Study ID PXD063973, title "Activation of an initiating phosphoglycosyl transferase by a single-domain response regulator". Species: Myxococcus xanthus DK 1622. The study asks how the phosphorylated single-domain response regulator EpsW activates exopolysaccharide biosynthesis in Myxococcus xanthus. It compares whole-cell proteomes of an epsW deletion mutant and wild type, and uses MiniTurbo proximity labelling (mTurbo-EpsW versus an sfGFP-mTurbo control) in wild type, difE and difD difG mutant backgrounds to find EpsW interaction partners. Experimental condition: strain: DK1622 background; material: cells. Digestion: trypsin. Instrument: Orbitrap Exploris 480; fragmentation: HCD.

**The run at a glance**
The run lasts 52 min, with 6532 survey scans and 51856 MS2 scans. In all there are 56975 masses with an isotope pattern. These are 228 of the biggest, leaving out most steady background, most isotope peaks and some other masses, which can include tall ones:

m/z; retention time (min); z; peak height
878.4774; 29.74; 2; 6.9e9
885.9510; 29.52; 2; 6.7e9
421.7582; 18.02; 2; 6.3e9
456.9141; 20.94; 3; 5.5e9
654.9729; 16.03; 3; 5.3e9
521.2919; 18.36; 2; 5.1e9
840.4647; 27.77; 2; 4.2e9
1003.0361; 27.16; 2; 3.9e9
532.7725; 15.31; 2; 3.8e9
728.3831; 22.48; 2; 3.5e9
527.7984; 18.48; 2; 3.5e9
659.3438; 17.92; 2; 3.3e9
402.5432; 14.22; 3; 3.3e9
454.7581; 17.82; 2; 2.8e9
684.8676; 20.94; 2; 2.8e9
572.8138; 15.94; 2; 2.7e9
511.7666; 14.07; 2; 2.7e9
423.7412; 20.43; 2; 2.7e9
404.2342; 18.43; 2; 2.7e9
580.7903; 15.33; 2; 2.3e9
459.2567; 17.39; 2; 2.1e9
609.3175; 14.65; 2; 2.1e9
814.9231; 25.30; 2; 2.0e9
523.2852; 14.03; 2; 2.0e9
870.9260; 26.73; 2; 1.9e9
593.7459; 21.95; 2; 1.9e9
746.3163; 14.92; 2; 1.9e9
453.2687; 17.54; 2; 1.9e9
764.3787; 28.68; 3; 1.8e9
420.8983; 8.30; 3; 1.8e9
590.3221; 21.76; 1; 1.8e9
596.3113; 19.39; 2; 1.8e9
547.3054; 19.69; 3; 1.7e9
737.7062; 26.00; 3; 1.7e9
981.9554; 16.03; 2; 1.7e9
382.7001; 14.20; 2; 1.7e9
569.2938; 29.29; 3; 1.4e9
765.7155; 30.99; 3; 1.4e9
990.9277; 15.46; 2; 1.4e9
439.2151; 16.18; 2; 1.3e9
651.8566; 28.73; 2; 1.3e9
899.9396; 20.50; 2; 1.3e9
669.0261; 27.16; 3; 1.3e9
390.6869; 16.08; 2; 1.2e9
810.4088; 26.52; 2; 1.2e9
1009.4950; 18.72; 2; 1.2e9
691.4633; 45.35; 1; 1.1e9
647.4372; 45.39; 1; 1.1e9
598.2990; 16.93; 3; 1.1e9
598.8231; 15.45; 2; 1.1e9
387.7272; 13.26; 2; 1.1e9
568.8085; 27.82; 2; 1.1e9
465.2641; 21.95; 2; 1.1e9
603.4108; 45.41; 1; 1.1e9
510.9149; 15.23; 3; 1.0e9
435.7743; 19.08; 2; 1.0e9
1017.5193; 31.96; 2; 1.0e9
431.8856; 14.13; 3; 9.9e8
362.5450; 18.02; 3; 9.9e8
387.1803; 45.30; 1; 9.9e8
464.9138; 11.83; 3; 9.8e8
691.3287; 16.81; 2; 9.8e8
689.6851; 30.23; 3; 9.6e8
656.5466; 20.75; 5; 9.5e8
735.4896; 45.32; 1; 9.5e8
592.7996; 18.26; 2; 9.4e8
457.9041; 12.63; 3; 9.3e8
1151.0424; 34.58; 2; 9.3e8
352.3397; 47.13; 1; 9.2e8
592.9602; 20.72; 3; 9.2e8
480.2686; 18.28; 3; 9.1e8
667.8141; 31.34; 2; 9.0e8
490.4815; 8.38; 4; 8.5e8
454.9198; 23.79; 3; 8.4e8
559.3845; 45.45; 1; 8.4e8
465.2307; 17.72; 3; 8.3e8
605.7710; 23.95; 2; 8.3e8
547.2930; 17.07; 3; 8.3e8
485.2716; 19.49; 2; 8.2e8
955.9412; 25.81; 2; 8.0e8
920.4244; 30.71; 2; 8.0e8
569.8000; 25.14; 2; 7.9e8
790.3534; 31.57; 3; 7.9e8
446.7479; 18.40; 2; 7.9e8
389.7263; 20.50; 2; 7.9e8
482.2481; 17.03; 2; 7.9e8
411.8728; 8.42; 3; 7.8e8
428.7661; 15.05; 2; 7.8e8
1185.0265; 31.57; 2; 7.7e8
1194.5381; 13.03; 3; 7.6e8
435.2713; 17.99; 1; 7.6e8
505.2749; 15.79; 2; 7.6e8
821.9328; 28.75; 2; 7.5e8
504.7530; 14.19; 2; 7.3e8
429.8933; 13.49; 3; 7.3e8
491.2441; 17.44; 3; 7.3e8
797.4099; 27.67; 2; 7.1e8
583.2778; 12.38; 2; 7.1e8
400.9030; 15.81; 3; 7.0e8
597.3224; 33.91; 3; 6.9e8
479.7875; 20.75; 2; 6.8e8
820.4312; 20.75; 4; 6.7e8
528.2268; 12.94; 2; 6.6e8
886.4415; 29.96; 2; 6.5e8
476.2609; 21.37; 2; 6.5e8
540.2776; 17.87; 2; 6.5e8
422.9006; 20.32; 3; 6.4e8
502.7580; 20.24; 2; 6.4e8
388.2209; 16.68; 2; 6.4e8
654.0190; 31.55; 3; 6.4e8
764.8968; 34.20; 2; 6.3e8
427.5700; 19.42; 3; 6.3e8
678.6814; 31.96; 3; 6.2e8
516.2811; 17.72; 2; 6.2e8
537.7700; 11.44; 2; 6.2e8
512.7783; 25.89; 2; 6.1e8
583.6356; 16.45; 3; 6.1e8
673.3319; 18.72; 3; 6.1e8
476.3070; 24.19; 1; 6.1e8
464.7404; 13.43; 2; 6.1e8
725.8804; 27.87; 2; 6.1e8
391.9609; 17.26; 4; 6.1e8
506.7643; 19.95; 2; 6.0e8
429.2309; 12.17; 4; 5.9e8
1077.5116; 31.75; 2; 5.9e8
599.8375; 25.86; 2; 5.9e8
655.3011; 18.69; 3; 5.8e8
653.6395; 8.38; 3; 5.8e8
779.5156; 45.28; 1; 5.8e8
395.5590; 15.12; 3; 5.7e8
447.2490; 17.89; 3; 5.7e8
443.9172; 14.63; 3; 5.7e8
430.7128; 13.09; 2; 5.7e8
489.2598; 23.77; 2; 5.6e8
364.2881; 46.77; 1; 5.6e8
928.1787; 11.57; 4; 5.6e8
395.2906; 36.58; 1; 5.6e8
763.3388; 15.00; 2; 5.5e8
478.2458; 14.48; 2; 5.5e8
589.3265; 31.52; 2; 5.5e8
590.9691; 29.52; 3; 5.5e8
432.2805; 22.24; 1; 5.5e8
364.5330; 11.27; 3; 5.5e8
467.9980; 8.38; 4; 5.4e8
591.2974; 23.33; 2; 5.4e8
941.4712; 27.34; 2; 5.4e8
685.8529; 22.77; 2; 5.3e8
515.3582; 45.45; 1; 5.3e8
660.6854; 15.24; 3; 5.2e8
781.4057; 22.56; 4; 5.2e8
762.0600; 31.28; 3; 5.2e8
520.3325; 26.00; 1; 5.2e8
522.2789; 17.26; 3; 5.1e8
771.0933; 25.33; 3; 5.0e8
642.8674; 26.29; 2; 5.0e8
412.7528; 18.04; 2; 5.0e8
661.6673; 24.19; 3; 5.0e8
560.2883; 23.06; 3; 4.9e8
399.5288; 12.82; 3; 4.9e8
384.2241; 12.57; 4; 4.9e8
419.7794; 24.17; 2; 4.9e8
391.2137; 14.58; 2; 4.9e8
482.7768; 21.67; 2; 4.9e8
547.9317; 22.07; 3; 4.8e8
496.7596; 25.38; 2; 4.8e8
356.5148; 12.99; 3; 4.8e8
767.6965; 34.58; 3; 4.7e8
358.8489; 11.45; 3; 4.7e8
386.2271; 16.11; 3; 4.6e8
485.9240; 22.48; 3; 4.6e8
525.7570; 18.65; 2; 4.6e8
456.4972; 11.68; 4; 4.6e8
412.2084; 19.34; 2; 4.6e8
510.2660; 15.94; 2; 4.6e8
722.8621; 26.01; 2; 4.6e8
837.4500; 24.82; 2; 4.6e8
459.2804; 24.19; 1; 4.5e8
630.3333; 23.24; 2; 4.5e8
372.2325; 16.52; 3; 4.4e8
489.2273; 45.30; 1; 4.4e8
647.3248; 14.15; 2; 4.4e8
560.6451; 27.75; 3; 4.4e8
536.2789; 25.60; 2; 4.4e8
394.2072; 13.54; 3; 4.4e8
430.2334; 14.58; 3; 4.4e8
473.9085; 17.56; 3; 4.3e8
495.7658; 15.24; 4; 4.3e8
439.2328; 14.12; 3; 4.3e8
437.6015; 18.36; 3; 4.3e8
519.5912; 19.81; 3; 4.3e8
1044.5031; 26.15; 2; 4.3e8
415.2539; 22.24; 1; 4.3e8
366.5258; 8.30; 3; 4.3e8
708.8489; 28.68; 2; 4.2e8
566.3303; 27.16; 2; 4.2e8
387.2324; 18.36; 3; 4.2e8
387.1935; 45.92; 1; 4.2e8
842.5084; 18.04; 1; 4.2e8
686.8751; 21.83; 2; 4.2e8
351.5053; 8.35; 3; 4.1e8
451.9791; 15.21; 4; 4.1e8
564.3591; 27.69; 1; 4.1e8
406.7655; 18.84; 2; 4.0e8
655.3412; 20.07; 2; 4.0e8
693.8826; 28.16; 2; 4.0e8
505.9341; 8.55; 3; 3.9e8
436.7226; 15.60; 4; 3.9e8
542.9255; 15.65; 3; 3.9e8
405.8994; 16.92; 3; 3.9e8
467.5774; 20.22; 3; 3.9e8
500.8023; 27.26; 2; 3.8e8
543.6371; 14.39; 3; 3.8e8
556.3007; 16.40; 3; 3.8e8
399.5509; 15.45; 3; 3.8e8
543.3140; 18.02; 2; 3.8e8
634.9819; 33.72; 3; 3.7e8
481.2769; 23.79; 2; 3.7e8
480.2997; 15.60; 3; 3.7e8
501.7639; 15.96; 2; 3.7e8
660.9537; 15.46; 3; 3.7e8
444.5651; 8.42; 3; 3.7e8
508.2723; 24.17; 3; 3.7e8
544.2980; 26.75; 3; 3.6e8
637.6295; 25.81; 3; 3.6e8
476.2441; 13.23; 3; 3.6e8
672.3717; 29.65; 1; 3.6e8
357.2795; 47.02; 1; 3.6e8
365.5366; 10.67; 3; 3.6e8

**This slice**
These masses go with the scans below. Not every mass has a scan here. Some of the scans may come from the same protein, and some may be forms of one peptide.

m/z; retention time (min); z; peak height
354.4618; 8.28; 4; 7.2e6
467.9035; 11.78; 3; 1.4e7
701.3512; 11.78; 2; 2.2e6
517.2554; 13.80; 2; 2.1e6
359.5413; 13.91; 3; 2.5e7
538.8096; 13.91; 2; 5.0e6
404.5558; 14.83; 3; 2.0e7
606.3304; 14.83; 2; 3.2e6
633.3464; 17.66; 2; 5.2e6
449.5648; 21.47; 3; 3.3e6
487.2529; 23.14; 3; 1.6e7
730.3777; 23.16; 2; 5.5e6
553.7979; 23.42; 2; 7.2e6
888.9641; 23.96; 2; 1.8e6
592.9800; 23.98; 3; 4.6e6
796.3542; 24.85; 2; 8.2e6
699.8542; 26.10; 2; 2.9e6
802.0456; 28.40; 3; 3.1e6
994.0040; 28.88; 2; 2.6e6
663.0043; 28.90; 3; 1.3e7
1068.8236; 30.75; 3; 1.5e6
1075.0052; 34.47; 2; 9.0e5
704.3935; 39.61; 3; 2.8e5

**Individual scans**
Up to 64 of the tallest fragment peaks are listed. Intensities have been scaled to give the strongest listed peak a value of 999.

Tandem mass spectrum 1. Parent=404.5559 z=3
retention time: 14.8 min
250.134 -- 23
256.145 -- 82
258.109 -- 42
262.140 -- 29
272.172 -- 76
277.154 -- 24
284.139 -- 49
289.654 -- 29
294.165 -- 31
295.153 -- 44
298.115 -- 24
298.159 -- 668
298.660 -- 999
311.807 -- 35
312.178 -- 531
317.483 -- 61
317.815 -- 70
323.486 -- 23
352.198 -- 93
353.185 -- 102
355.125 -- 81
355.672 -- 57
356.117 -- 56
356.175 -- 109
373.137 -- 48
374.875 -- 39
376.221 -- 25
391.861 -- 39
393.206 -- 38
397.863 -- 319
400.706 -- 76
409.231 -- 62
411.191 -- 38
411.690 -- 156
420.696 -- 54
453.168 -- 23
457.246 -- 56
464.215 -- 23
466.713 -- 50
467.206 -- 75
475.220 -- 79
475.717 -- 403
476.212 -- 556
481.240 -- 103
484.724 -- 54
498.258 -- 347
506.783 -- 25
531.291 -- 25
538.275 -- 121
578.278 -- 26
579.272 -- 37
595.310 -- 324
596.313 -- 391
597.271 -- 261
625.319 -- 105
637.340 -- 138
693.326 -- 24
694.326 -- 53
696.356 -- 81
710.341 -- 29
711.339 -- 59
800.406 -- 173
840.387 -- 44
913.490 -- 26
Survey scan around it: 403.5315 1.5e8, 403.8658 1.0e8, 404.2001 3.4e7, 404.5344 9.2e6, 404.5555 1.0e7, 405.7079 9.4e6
Interpretation: AQVLYVEHPR - 90%
Protein: DUF4139 domain-containing protein (MXAN_0657, Q1DEJ8)
Peak identities:
y2	272.172
y3	409.231
y4	538.275
y5	637.340
y6	800.406
y6^2+	400.706
y7	913.490
y7^2+	457.246
y8^2+	506.783

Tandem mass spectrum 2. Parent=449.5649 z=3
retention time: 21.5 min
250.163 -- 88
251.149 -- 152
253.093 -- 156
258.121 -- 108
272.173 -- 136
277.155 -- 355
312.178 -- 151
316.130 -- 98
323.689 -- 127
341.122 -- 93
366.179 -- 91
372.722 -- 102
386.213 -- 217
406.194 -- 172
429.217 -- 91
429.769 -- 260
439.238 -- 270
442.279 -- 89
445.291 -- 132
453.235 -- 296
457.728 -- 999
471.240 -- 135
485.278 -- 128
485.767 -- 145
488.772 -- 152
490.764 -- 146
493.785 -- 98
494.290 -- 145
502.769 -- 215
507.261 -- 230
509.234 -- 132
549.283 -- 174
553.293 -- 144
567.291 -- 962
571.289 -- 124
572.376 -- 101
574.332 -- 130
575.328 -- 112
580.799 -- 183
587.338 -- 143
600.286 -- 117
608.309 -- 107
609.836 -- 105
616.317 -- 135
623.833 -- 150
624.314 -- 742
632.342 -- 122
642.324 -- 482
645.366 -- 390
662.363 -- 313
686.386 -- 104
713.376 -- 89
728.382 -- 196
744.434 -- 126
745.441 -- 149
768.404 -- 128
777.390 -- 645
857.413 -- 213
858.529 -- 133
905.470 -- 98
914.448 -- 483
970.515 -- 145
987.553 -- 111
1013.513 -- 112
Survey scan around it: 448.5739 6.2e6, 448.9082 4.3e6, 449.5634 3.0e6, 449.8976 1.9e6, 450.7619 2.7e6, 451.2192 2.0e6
Interpretation: VSFVHDLYNPR - 99%
Protein: DUF4139 domain-containing protein (MXAN_0657, Q1DEJ8)
Peak identities:
y2	272.173
y3	386.213
y4	549.283
y5	662.363
y6	777.390
y7	914.448
y7^2+	457.728
y8	1013.513
y8^2+	507.261
y9^2+	580.799
y10^2+	624.314
int HDL	366.179

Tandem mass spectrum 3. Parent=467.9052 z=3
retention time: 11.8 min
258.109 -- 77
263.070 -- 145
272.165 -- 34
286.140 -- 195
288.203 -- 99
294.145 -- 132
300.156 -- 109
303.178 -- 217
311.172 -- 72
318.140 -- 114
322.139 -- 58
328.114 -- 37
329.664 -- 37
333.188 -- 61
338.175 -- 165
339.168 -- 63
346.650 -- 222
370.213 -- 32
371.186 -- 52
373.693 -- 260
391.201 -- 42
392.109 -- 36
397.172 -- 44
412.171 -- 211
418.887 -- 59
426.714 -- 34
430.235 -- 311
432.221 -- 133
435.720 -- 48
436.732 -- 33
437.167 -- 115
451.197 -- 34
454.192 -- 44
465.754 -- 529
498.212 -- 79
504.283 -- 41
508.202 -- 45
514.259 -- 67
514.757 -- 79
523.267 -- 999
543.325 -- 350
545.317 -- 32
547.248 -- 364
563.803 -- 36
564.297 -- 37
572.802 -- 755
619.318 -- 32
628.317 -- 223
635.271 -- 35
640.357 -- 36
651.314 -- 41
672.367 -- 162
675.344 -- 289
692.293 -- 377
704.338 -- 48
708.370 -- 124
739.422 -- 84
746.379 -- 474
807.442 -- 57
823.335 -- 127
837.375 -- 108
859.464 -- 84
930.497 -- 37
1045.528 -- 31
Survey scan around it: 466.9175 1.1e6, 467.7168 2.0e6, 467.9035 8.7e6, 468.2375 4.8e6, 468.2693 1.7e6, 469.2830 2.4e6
Interpretation: EQVDALAKDEQR - 99%
Protein: DUF4139 domain-containing protein (MXAN_0657, Q1DEJ8)
Peak identities:
y2	303.178
y3	432.221
y4	547.248
y5	675.344
y5^2+	338.175
y6	746.379
y6^2+	373.693
y7	859.464
y7^2+	430.235
y8	930.497
y8^2+	465.754
y9	1045.528
y9^2+	523.267
y10^2+	572.802
b2	258.109
y5-NH3^2+	329.664
y9-H2O^2+	514.259
y9-NH3^2+	514.757
y11-NH3^2+	628.317
b3-H2O	339.168
b4-H2O	454.192
int VDA	286.140
int DAL	300.156
Likely interfering peptide: DM[Oxidation]EPIGTR, charge 2, m/z 467.72; its peaks: b2 263.070, y3 333.188, b3 392.109, y5 543.325, y6 672.367

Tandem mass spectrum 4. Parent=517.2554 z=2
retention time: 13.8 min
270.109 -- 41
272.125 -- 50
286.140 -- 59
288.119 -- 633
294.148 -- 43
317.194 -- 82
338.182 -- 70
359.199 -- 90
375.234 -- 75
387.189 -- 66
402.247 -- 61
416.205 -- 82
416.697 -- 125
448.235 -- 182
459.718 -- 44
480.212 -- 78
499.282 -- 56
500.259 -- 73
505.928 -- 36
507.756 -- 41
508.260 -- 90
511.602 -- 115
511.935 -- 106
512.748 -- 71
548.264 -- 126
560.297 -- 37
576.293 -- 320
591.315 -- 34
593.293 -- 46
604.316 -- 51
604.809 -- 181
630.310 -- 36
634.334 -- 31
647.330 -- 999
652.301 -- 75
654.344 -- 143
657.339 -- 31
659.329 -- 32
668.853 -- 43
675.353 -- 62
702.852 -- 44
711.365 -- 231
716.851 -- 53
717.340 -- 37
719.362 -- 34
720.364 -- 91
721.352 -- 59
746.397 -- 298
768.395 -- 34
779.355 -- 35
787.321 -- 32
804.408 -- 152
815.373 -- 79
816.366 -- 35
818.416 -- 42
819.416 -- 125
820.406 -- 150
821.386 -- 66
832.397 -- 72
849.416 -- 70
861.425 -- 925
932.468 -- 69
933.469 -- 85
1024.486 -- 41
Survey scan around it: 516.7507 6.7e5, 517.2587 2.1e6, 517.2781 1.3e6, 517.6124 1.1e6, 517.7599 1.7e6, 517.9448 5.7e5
Interpretation: TADVAQMAAR - 90%
Protein: Phospholipase/carboxylesterase family protein (MXAN_5251, Q1D1S0)
Peak identities:
y3	317.194
y4	448.235
y5	576.293
y6	647.330
y7	746.397
y8	861.425
y9	932.468
b3	288.119
b4	387.189
y6-NH3	630.310
b3-H2O	270.109
prec-H2O^2+	508.260
int ADV	286.140

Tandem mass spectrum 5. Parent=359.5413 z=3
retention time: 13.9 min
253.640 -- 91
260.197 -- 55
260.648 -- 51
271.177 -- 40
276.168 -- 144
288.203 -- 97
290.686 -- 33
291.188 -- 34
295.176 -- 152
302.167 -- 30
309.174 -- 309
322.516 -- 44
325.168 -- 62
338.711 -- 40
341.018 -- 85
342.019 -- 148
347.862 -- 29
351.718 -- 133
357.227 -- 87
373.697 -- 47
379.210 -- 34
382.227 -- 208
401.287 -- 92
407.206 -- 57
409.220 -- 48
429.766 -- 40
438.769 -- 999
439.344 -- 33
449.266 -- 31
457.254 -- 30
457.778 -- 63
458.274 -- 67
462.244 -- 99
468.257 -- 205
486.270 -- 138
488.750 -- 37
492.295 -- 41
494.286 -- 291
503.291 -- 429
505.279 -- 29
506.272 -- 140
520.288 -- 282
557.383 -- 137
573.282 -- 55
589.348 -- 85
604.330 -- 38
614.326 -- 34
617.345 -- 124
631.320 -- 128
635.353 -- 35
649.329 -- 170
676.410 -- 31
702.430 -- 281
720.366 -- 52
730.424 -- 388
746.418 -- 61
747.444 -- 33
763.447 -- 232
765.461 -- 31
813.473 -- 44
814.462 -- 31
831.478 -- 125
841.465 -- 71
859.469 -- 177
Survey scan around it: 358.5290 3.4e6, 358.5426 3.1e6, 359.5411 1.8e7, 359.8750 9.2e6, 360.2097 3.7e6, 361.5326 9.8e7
Interpretation: AELSRYPIK - 99%
Protein: Fumarate hydratase class I (fumB, Q1D7K8)
Peak identities:
y2	260.197
y5	676.410
y5^2+	338.711
y6	763.447
y6^2+	382.227
y7^2+	438.769
y8^2+	503.291
b6	720.366
y6-NH3	746.418
y7-H2O^2+	429.766
y8-H2O^2+	494.286
int LSR	357.227
int SRY	407.206
int ELSR	486.270
int LSRY	520.288

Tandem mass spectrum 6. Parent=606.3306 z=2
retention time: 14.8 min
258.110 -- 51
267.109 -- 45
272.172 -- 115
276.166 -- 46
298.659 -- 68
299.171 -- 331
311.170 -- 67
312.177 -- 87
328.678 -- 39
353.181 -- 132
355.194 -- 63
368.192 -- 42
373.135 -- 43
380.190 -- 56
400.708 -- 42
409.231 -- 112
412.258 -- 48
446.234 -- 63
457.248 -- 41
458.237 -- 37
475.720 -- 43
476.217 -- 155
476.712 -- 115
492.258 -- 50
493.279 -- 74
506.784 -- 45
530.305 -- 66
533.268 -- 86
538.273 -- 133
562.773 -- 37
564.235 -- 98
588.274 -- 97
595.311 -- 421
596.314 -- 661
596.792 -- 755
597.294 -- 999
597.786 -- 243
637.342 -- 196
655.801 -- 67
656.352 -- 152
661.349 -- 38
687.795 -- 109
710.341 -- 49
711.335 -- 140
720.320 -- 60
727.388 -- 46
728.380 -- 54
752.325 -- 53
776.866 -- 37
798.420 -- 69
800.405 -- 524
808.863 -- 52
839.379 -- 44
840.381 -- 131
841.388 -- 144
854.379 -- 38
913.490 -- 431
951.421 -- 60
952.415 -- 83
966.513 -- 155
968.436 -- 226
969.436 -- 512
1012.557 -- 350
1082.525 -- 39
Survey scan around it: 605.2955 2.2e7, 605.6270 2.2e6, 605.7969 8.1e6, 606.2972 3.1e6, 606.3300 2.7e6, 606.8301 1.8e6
The same neutral mass as scan 1, in a different charge state and at about the same time. Recurring here: that scan's y3, y4, y5, y6, y6^2+, y7, y7^2+ and y8^2+.
Interpretation: AQVLYVEHPR - 99%
Protein: DUF4139 domain-containing protein (MXAN_0657, Q1DEJ8)
Peak identities:
y2	272.172
y3	409.231
y4	538.273
y5	637.342
y6	800.405
y6^2+	400.708
y7	913.490
y7^2+	457.248
y8	1012.557
y8^2+	506.784
b3	299.171
b4	412.258
Likely interfering peptide: QIQEDPWHR, charge 2, m/z 604.79; its peaks: y2 312.177, y4 595.311, y5 710.341, b6 711.335, y6 839.379

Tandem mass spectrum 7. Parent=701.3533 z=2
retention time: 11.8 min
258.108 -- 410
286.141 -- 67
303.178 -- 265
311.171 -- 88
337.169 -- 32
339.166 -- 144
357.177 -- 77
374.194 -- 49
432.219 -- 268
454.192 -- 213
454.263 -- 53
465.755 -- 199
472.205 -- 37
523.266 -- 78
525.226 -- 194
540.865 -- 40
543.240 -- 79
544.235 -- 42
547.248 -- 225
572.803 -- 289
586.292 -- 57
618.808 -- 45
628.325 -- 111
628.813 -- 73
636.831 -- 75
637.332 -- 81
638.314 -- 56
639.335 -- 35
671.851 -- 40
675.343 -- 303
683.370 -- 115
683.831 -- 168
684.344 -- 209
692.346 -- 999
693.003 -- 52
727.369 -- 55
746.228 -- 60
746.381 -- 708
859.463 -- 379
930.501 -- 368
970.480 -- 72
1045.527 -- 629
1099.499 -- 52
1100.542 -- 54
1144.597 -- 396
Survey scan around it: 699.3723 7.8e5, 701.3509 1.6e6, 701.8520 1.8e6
Same neutral mass as scan 3, in a different charge state and at about the same time. Recurring here: that scan's y5, y6, y7, y8, y8^2+, y9, y9^2+ and y10^2+.
Interpretation: EQVDALAKDEQR - 99%
Protein: DUF4139 domain-containing protein (MXAN_0657, Q1DEJ8)
Peak identities:
y2	303.178
y3	432.219
y4	547.248
y5	675.343
y6	746.381
y7	859.463
y8	930.501
y8^2+	465.755
y9	1045.527
y9^2+	523.266
y10	1144.597
y10^2+	572.803
y11^2+	636.831
b2	258.108
b3	357.177
b4	472.205
b5	543.240
b7	727.369
b9	970.480
b3-H2O	339.166
b4-H2O	454.192
b5-H2O	525.226
b6-H2O	638.314
prec-H2O^2+	692.346
int VDA	286.141
y11^2+ isotope	637.332

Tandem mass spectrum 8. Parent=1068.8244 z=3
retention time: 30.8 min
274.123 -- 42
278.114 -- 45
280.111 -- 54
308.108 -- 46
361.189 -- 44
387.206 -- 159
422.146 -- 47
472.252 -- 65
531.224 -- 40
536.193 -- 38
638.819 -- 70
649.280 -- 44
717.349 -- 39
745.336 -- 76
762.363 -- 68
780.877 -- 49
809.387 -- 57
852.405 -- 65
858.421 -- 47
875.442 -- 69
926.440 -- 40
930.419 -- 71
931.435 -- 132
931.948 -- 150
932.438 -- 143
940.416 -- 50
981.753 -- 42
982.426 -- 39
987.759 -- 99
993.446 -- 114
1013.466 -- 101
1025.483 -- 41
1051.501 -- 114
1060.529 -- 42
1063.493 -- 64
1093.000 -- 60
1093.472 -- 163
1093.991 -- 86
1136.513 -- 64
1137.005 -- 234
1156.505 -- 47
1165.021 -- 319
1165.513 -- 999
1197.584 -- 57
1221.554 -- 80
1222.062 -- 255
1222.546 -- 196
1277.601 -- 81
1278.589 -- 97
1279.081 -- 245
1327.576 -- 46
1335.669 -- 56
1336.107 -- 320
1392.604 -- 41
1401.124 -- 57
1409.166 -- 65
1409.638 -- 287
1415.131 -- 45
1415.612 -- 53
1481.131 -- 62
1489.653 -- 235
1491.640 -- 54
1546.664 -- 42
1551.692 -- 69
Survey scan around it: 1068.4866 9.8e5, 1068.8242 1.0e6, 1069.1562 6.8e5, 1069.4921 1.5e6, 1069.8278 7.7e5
Interpretation: no peptide assigned

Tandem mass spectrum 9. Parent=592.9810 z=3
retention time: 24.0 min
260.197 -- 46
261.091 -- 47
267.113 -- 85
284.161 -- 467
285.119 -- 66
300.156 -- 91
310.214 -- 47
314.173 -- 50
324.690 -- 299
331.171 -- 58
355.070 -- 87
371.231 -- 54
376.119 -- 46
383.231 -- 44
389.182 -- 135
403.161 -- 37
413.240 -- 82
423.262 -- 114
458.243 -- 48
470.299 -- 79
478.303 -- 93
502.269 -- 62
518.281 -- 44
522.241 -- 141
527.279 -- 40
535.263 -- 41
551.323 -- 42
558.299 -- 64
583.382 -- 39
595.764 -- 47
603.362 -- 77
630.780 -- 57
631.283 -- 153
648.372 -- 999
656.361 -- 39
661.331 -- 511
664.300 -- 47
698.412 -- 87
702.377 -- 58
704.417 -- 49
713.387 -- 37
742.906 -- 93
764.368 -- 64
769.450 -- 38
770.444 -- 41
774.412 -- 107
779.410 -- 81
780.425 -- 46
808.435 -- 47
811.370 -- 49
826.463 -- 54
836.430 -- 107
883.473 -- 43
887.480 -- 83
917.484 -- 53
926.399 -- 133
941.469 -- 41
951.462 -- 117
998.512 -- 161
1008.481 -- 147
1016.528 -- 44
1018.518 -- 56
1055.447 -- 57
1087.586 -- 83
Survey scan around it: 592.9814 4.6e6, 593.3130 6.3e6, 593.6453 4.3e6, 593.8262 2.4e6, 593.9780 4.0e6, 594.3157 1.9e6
Interpretation: IKEVLDAGN[Deamidated]GMPQYLK - 99%
Protein: Fumarate hydratase class I (fumB, Q1D7K8)
Peak identities:
y2	260.197
y3	423.262
y4	551.323
y5	648.372
y5^2+	324.690
y6	779.410
y7	836.430
y8	951.462
y9	1008.481
b3	371.231
b4	470.299
b5	583.382
b6	698.412
b7	769.450
b8	826.463
b10	998.512
int LDA	300.156
int PQY	389.182
int PQYL	502.269

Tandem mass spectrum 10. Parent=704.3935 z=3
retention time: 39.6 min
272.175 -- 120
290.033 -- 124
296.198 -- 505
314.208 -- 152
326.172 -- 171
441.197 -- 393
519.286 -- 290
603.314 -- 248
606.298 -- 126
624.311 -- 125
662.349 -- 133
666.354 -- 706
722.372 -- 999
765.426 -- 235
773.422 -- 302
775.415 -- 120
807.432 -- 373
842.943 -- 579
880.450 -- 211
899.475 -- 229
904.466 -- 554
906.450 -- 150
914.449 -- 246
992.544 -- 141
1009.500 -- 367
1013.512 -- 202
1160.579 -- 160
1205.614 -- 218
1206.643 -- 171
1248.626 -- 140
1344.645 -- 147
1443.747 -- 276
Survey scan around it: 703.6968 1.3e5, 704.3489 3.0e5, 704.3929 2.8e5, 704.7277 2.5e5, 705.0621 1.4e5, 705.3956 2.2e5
Against scan 2, the neutral mass is about 764.49 Da heavier. The peaks in common include that scan's y2, y5, y7, y8 and y10^2+.
Interpretation: LSLIAGLPVSFVHDLYNPR - 99%
Protein: DUF4139 domain-containing protein (MXAN_0657, Q1DEJ8)
Peak identities:
y2	272.175
y5	662.349
y7	914.449
y8	1013.512
y9	1160.579
y10^2+	624.311
y12	1443.747
y12^2+	722.372
y14^2+	807.432
y15^2+	842.943
y16^2+	899.475
b3	314.208
b3-H2O	296.198

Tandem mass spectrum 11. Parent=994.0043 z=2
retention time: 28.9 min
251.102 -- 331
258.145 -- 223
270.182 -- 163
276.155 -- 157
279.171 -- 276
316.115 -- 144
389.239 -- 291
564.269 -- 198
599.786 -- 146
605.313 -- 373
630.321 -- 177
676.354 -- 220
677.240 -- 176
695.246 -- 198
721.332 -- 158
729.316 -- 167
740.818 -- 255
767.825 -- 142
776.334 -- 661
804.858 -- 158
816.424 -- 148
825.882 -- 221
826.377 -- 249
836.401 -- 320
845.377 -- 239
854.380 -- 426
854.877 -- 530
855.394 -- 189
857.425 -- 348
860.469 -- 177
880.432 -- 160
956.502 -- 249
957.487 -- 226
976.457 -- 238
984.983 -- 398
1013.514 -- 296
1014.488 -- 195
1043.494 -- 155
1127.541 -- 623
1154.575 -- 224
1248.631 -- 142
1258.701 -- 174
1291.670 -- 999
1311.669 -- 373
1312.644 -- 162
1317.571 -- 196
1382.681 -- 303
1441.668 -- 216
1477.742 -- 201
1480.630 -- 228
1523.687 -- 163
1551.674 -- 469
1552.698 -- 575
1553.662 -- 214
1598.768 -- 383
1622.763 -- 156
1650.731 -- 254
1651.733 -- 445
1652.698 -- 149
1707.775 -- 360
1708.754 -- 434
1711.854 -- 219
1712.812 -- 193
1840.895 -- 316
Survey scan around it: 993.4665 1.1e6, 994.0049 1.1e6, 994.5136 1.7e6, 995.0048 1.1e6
Interpretation: LNEQEDRLEAIASELEK - 99%
Protein: DUF4139 domain-containing protein (MXAN_0657, Q1DEJ8)
Peak identities:
y2	276.155
y3	389.239
y5	605.313
y6	676.354
y8	860.469
y11	1258.701
y15^2+	880.432
b6	729.316
b9	1127.541
b9^2+	564.269
b10^2+	599.786
b11	1311.669
b12	1382.681
b14	1598.768
b15	1711.854
b16	1840.895
y2-H2O	258.145
prec-H2O^2+	984.983

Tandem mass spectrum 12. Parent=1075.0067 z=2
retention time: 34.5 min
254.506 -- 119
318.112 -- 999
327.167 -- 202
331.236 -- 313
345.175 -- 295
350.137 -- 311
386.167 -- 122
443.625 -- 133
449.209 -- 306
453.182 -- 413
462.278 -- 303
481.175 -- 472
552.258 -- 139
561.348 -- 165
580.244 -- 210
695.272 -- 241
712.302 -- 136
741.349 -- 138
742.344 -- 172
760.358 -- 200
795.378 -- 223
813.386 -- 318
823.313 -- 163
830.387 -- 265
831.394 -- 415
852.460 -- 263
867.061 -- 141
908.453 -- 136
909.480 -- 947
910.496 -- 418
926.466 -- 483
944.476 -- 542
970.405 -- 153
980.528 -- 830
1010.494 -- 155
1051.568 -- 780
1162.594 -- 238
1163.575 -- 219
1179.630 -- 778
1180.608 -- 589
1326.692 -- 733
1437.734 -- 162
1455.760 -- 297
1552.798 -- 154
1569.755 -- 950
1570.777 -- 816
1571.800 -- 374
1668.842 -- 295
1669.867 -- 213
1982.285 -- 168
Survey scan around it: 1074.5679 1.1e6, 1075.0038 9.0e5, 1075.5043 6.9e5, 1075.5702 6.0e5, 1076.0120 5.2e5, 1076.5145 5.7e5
Interpretation: MDAYVDQFQAAGGSFVMLAK - 99%
Protein: Fumarate hydratase class I (fumB, Q1D7K8)
Peak identities:
y3	331.236
y4	462.278
y5	561.348
y8	852.460
y9	909.480
y10	980.528
y11	1051.568
y12	1179.630
y13	1326.692
y15	1569.755
y16	1668.842
b3	318.112
b4	481.175
b5	580.244
b6	695.272
b7	823.313
b8	970.405
y12-NH3	1162.594
y14-NH3	1437.734
a4	453.182
int DAY	350.137

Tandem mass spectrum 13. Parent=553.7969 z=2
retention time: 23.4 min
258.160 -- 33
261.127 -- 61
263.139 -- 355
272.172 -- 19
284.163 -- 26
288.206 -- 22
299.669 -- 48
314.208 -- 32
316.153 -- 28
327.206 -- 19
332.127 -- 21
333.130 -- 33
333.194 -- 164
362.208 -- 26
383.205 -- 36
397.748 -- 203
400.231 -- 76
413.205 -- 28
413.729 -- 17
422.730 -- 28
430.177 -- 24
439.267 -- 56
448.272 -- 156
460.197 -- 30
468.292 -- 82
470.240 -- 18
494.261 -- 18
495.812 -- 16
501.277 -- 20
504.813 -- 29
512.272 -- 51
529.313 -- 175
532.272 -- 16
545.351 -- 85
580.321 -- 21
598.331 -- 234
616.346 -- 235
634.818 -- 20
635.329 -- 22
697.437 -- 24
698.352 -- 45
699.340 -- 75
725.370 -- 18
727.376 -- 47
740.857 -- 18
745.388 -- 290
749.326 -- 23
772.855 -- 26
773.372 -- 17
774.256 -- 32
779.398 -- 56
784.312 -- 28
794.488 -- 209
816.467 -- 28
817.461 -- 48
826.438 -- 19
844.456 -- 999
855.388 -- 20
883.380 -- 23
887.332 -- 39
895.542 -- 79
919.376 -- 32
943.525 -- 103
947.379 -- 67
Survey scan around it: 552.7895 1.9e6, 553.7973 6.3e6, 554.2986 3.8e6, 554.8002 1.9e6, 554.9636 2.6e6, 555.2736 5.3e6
Interpretation: YVVESPVWK - 99%
Protein: DUF4139 domain-containing protein (MXAN_0657, Q1DEJ8)
Peak identities:
y2	333.194
y4	529.313
y5	616.346
y6	745.388
y7	844.456
y7^2+	422.730
y8	943.525
b2	263.139
b3	362.208
y5-H2O	598.331
y5-H2O^2+	299.669
y6-H2O	727.376
y7-H2O^2+	413.729
int SPV	284.163
int VES	316.153
int VESP	413.205
int SPVW	470.240

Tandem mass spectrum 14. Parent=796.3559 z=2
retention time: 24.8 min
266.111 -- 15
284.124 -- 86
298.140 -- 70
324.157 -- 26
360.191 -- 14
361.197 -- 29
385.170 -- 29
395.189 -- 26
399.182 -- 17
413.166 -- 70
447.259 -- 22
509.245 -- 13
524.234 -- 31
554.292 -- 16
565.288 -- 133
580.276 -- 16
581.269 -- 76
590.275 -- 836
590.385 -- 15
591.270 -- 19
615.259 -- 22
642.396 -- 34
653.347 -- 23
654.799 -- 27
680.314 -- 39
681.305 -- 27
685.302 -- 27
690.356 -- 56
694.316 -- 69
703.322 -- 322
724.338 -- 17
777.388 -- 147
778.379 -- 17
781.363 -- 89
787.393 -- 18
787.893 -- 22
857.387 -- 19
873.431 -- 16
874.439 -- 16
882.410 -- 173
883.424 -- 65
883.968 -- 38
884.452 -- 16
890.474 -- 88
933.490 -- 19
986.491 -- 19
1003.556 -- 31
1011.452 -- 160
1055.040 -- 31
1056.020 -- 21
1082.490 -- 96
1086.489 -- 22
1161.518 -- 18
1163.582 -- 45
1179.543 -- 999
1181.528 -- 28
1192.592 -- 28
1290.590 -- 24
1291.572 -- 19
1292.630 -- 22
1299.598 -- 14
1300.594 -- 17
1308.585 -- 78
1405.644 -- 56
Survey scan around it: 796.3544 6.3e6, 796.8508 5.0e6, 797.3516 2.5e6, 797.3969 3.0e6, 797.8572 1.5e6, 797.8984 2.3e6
Interpretation: DAPEPAETTDGFWR - 99%
Protein: DUF4139 domain-containing protein (MXAN_0657, Q1DEJ8)
Peak identities:
y2	361.197
y4	565.288
y5	680.314
y6	781.363
y7	882.410
y8	1011.452
y9	1082.490
y10	1179.543
y10^2+	590.275
y11	1308.585
y11^2+	654.799
y12	1405.644
y12^2+	703.322
b3	284.124
b4	413.166
y10-H2O^2+	581.269
y12-H2O^2+	694.316
b3-H2O	266.111
a4	385.170
int APE	298.140
int PEP	324.157
int PEPAE	524.234
int PAETTD	615.259

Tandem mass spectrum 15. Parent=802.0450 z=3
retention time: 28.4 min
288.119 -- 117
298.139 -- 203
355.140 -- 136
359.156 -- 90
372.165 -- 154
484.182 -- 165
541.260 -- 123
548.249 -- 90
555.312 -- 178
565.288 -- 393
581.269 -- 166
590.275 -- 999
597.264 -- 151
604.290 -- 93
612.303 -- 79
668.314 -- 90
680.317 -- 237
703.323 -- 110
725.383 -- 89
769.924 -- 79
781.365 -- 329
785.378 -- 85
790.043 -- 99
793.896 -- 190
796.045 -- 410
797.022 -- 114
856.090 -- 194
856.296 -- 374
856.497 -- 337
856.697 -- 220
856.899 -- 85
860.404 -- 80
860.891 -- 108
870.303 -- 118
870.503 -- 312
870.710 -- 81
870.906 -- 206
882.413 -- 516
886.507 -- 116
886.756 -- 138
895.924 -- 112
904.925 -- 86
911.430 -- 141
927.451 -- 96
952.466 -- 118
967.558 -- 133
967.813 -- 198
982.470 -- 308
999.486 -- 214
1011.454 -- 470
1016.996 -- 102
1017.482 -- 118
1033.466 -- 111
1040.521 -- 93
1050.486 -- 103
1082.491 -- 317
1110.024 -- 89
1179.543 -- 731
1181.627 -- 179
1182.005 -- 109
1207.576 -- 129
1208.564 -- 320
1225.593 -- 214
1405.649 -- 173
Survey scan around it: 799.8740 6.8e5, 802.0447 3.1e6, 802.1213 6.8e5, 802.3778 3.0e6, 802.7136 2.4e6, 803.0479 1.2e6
Against scan 14, this peptide measures about 812.42 Da heavier. Shared peaks include that scan's y6, y7, y8, y9, y10, y10^2+, y12 and y12^2+. Moved by the same mass: that scan's b4 to 1225.593 (b11 here).
Interpretation: QGWELAKDAPEPAETTDGFWR - 99%
Protein: DUF4139 domain-containing protein (MXAN_0657, Q1DEJ8)
Peak identities:
y4	565.288
y5	680.317
y6	781.365
y7	882.413
y8	1011.454
y9	1082.491
y10	1179.543
y10^2+	590.275
y12	1405.649
y12^2+	703.323
y15^2+	860.404
y16^2+	895.924
y17^2+	952.466
y18^2+	1016.996
y19^2+	1110.024
b3	372.165
b9	999.486
b11	1225.593
y10-H2O^2+	581.269
b3-NH3	355.140
b4-NH3	484.182
b5-NH3	597.264
b8-NH3	911.430
b9-NH3	982.470
b11-H2O	1207.576
b11-NH3	1208.564
b11-H2O^2+	604.290
prec-H2O^3+	796.045
int APE	298.139

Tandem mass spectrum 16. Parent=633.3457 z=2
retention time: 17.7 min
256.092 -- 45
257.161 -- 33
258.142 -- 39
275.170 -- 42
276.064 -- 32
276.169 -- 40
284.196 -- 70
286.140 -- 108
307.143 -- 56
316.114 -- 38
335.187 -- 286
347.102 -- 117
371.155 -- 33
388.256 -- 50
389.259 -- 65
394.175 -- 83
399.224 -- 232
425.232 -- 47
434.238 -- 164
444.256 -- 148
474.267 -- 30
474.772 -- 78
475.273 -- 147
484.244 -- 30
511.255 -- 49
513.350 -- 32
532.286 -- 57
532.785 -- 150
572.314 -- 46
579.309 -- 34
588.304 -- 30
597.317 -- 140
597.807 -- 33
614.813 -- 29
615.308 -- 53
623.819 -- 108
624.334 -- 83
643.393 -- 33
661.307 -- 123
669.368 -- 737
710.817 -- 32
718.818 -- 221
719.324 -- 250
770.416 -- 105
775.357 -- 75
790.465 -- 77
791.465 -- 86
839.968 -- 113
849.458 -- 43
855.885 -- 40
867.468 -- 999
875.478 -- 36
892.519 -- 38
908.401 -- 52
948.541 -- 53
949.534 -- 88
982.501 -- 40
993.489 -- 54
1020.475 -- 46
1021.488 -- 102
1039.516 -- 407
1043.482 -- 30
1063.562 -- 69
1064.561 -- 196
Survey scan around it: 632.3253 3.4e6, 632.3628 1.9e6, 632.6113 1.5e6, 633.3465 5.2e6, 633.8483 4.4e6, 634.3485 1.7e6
Interpretation: LLGDPTPGAPATR - 99%
Protein: Phospholipase/carboxylesterase family protein (MXAN_5251, Q1D1S0)
Peak identities:
y2	276.169
y4	444.256
y6	572.314
y7	669.368
y7^2+	335.187
y8	770.416
y9	867.468
y9^2+	434.238
y10	982.501
y11	1039.516
b3	284.196
b4	399.224
y9-H2O	849.458
y9-H2O^2+	425.232
y11-H2O^2+	511.255
b6-H2O	579.309
int LGD	286.140
int GDPT	371.155

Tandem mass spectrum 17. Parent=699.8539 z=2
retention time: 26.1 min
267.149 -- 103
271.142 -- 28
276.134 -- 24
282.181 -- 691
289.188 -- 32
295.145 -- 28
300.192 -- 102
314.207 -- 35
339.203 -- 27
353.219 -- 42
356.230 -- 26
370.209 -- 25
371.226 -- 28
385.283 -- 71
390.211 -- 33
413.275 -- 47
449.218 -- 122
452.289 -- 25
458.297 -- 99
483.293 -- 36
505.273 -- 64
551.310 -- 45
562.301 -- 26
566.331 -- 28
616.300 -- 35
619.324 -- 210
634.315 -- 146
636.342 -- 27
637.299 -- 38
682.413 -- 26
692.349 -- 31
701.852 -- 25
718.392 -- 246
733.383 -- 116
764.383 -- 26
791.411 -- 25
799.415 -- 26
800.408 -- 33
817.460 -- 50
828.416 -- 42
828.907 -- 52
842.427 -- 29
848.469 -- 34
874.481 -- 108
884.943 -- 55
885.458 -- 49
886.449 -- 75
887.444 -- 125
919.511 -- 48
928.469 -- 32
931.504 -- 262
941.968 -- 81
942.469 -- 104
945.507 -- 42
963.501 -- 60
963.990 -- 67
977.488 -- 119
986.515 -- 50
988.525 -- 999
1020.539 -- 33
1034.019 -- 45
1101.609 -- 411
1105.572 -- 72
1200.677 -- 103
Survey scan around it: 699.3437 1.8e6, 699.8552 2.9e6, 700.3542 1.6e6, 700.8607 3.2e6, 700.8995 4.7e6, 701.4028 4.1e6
Interpretation: GLDQVSYFVSQR - 50%
Protein: DUF4139 domain-containing protein (MXAN_0657, Q1DEJ8), if the peptide is right
Peak identities:
y3	390.211
y5	636.342
y6	799.415
y7	886.449
y5-NH3	619.324

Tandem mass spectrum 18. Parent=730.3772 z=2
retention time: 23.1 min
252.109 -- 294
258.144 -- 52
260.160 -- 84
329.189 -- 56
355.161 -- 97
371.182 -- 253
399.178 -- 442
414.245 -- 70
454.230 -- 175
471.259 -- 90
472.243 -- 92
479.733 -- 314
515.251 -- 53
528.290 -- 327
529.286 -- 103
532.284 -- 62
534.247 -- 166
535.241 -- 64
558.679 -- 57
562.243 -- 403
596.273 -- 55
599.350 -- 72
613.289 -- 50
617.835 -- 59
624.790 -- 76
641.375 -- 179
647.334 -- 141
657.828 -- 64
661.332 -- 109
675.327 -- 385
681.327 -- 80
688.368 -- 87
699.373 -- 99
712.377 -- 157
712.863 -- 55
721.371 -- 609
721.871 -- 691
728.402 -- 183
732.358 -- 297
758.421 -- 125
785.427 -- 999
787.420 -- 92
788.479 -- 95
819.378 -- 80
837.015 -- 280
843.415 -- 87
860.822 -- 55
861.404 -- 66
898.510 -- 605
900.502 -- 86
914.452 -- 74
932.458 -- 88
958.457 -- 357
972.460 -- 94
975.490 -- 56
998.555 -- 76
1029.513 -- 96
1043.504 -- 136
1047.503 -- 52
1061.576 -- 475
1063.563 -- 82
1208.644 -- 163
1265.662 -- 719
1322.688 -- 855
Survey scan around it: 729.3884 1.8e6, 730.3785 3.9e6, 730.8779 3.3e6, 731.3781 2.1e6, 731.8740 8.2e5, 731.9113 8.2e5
Interpretation: HGGFYLGSIGGPAAR - 99%
Protein: Fumarate hydratase class I (fumB, Q1D7K8)
Peak identities:
y4	414.245
y6	528.290
y7	641.375
y8	728.402
y9	785.427
y10	898.510
y11	1061.576
y12	1208.644
y13	1265.662
y14	1322.688
b3	252.109
b4	399.178
b5	562.243
b6	675.327
b8	819.378
b9	932.458
b9-H2O	914.452
a4	371.182
a5	534.247
a6	647.334
prec-H2O^2+	721.371
prec-NH3^2+	721.871
int LGS	258.144
Likely interfering peptide: GMPPPPPLDEEAPEAESAQAR, charge 3, m/z 730.34; its peaks: y5 532.284, b8 787.420, y8 861.404, y9 958.457

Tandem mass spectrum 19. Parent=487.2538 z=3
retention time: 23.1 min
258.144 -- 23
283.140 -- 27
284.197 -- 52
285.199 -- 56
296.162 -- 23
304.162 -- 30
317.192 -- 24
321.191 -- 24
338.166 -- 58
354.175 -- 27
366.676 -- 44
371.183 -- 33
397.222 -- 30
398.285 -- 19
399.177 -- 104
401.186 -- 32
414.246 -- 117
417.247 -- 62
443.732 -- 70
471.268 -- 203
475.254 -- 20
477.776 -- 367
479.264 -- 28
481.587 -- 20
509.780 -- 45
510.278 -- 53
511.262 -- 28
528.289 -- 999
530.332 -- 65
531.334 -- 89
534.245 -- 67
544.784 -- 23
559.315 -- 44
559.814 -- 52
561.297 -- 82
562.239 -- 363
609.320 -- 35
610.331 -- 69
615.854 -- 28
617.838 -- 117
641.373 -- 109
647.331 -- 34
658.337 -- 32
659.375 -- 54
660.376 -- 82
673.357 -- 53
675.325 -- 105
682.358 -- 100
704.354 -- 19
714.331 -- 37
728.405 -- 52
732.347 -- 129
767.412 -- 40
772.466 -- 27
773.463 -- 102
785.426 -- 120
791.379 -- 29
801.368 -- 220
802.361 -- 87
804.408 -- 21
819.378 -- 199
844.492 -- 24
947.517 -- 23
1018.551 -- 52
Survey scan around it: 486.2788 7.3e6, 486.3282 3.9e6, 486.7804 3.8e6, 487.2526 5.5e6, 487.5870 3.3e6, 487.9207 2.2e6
The same neutral mass as scan 18, in a different charge state and at about the same time. Recurring here: scan 18's b5, b6, b8, y4, y6, y7, y8 and y9.
Interpretation: HGGFYLGSIGGPAAR - 99%
Protein: Fumarate hydratase class I (fumB, Q1D7K8)
Peak identities:
y3	317.192
y4	414.246
y5	471.268
y6	528.289
y7	641.373
y7^2+	321.191
y8	728.405
y9	785.426
b4	399.177
b5	562.239
b6	675.325
b6^2+	338.166
b7	732.347
b7^2+	366.676
b8	819.378
y4-NH3	397.222
y6-NH3	511.262
y9-H2O	767.412
b7-H2O	714.331
b8-H2O	801.368
b8-H2O^2+	401.186
a4	371.183
a5	534.245
a6	647.331
a7	704.354
a8	791.379
int LGS	258.144
int GGPA	283.140

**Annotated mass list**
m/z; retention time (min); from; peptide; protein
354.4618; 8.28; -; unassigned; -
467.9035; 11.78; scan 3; EQVDALAKDEQR; DUF4139 domain-containing protein (Q1DEJ8)
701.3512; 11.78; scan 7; EQVDALAKDEQR; DUF4139 domain-containing protein (Q1DEJ8)
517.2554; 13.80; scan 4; TADVAQMAAR; Phospholipase/carboxylesterase family protein (Q1D1S0)
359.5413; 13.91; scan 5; AELSRYPIK; fumB
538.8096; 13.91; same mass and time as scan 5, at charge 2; AELSRYPIK; fumB
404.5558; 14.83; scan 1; AQVLYVEHPR; DUF4139 domain-containing protein (Q1DEJ8)
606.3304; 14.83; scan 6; AQVLYVEHPR; DUF4139 domain-containing protein (Q1DEJ8)
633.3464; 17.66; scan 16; LLGDPTPGAPATR; Phospholipase/carboxylesterase family protein (Q1D1S0)
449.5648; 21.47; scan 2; VSFVHDLYNPR; DUF4139 domain-containing protein (Q1DEJ8)
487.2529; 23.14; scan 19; HGGFYLGSIGGPAAR; fumB
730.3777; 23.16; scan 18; HGGFYLGSIGGPAAR; fumB
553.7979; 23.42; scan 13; YVVESPVWK; DUF4139 domain-containing protein (Q1DEJ8)
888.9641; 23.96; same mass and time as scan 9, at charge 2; IKEVLDAGN[Deamidated]GMPQYLK; fumB
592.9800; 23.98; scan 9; IKEVLDAGN[Deamidated]GMPQYLK; fumB
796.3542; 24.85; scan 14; DAPEPAETTDGFWR; DUF4139 domain-containing protein (Q1DEJ8)
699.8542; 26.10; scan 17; GLDQVSYFVSQR (only a guess); DUF4139 domain-containing protein (Q1DEJ8), if the peptide is right
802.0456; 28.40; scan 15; QGWELAKDAPEPAETTDGFWR; DUF4139 domain-containing protein (Q1DEJ8)
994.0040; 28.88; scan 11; LNEQEDRLEAIASELEK; DUF4139 domain-containing protein (Q1DEJ8)
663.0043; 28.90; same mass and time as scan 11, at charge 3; LNEQEDRLEAIASELEK; DUF4139 domain-containing protein (Q1DEJ8)
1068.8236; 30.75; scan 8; unassigned; -
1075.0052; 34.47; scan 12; MDAYVDQFQAAGGSFVMLAK; fumB
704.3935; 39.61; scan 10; LSLIAGLPVSFVHDLYNPR; DUF4139 domain-containing protein (Q1DEJ8)

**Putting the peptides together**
- Scans 1, 2, 3, 6, 7, 10, 11, 13, 14 and 15: 8 peptides of DUF4139 domain-containing protein (MXAN_0657, Q1DEJ8). These scans cover residues 208-216, 250-268, 500-530, 590-601 and 640-656 of its 681 residues. Scan 17 may belong here too.
- Scans 4 and 16: 2 peptides of Phospholipase/carboxylesterase family protein (MXAN_5251, Q1D1S0). These scans cover residues 108-117 and 168-180 of its 246 residues.
- Scans 5, 9, 12, 18 and 19: 4 peptides of Fumarate hydratase class I (fumB, Q1D7K8). These scans cover residues 394-402, 422-437, 466-485 and 499-513 of its 569 residues.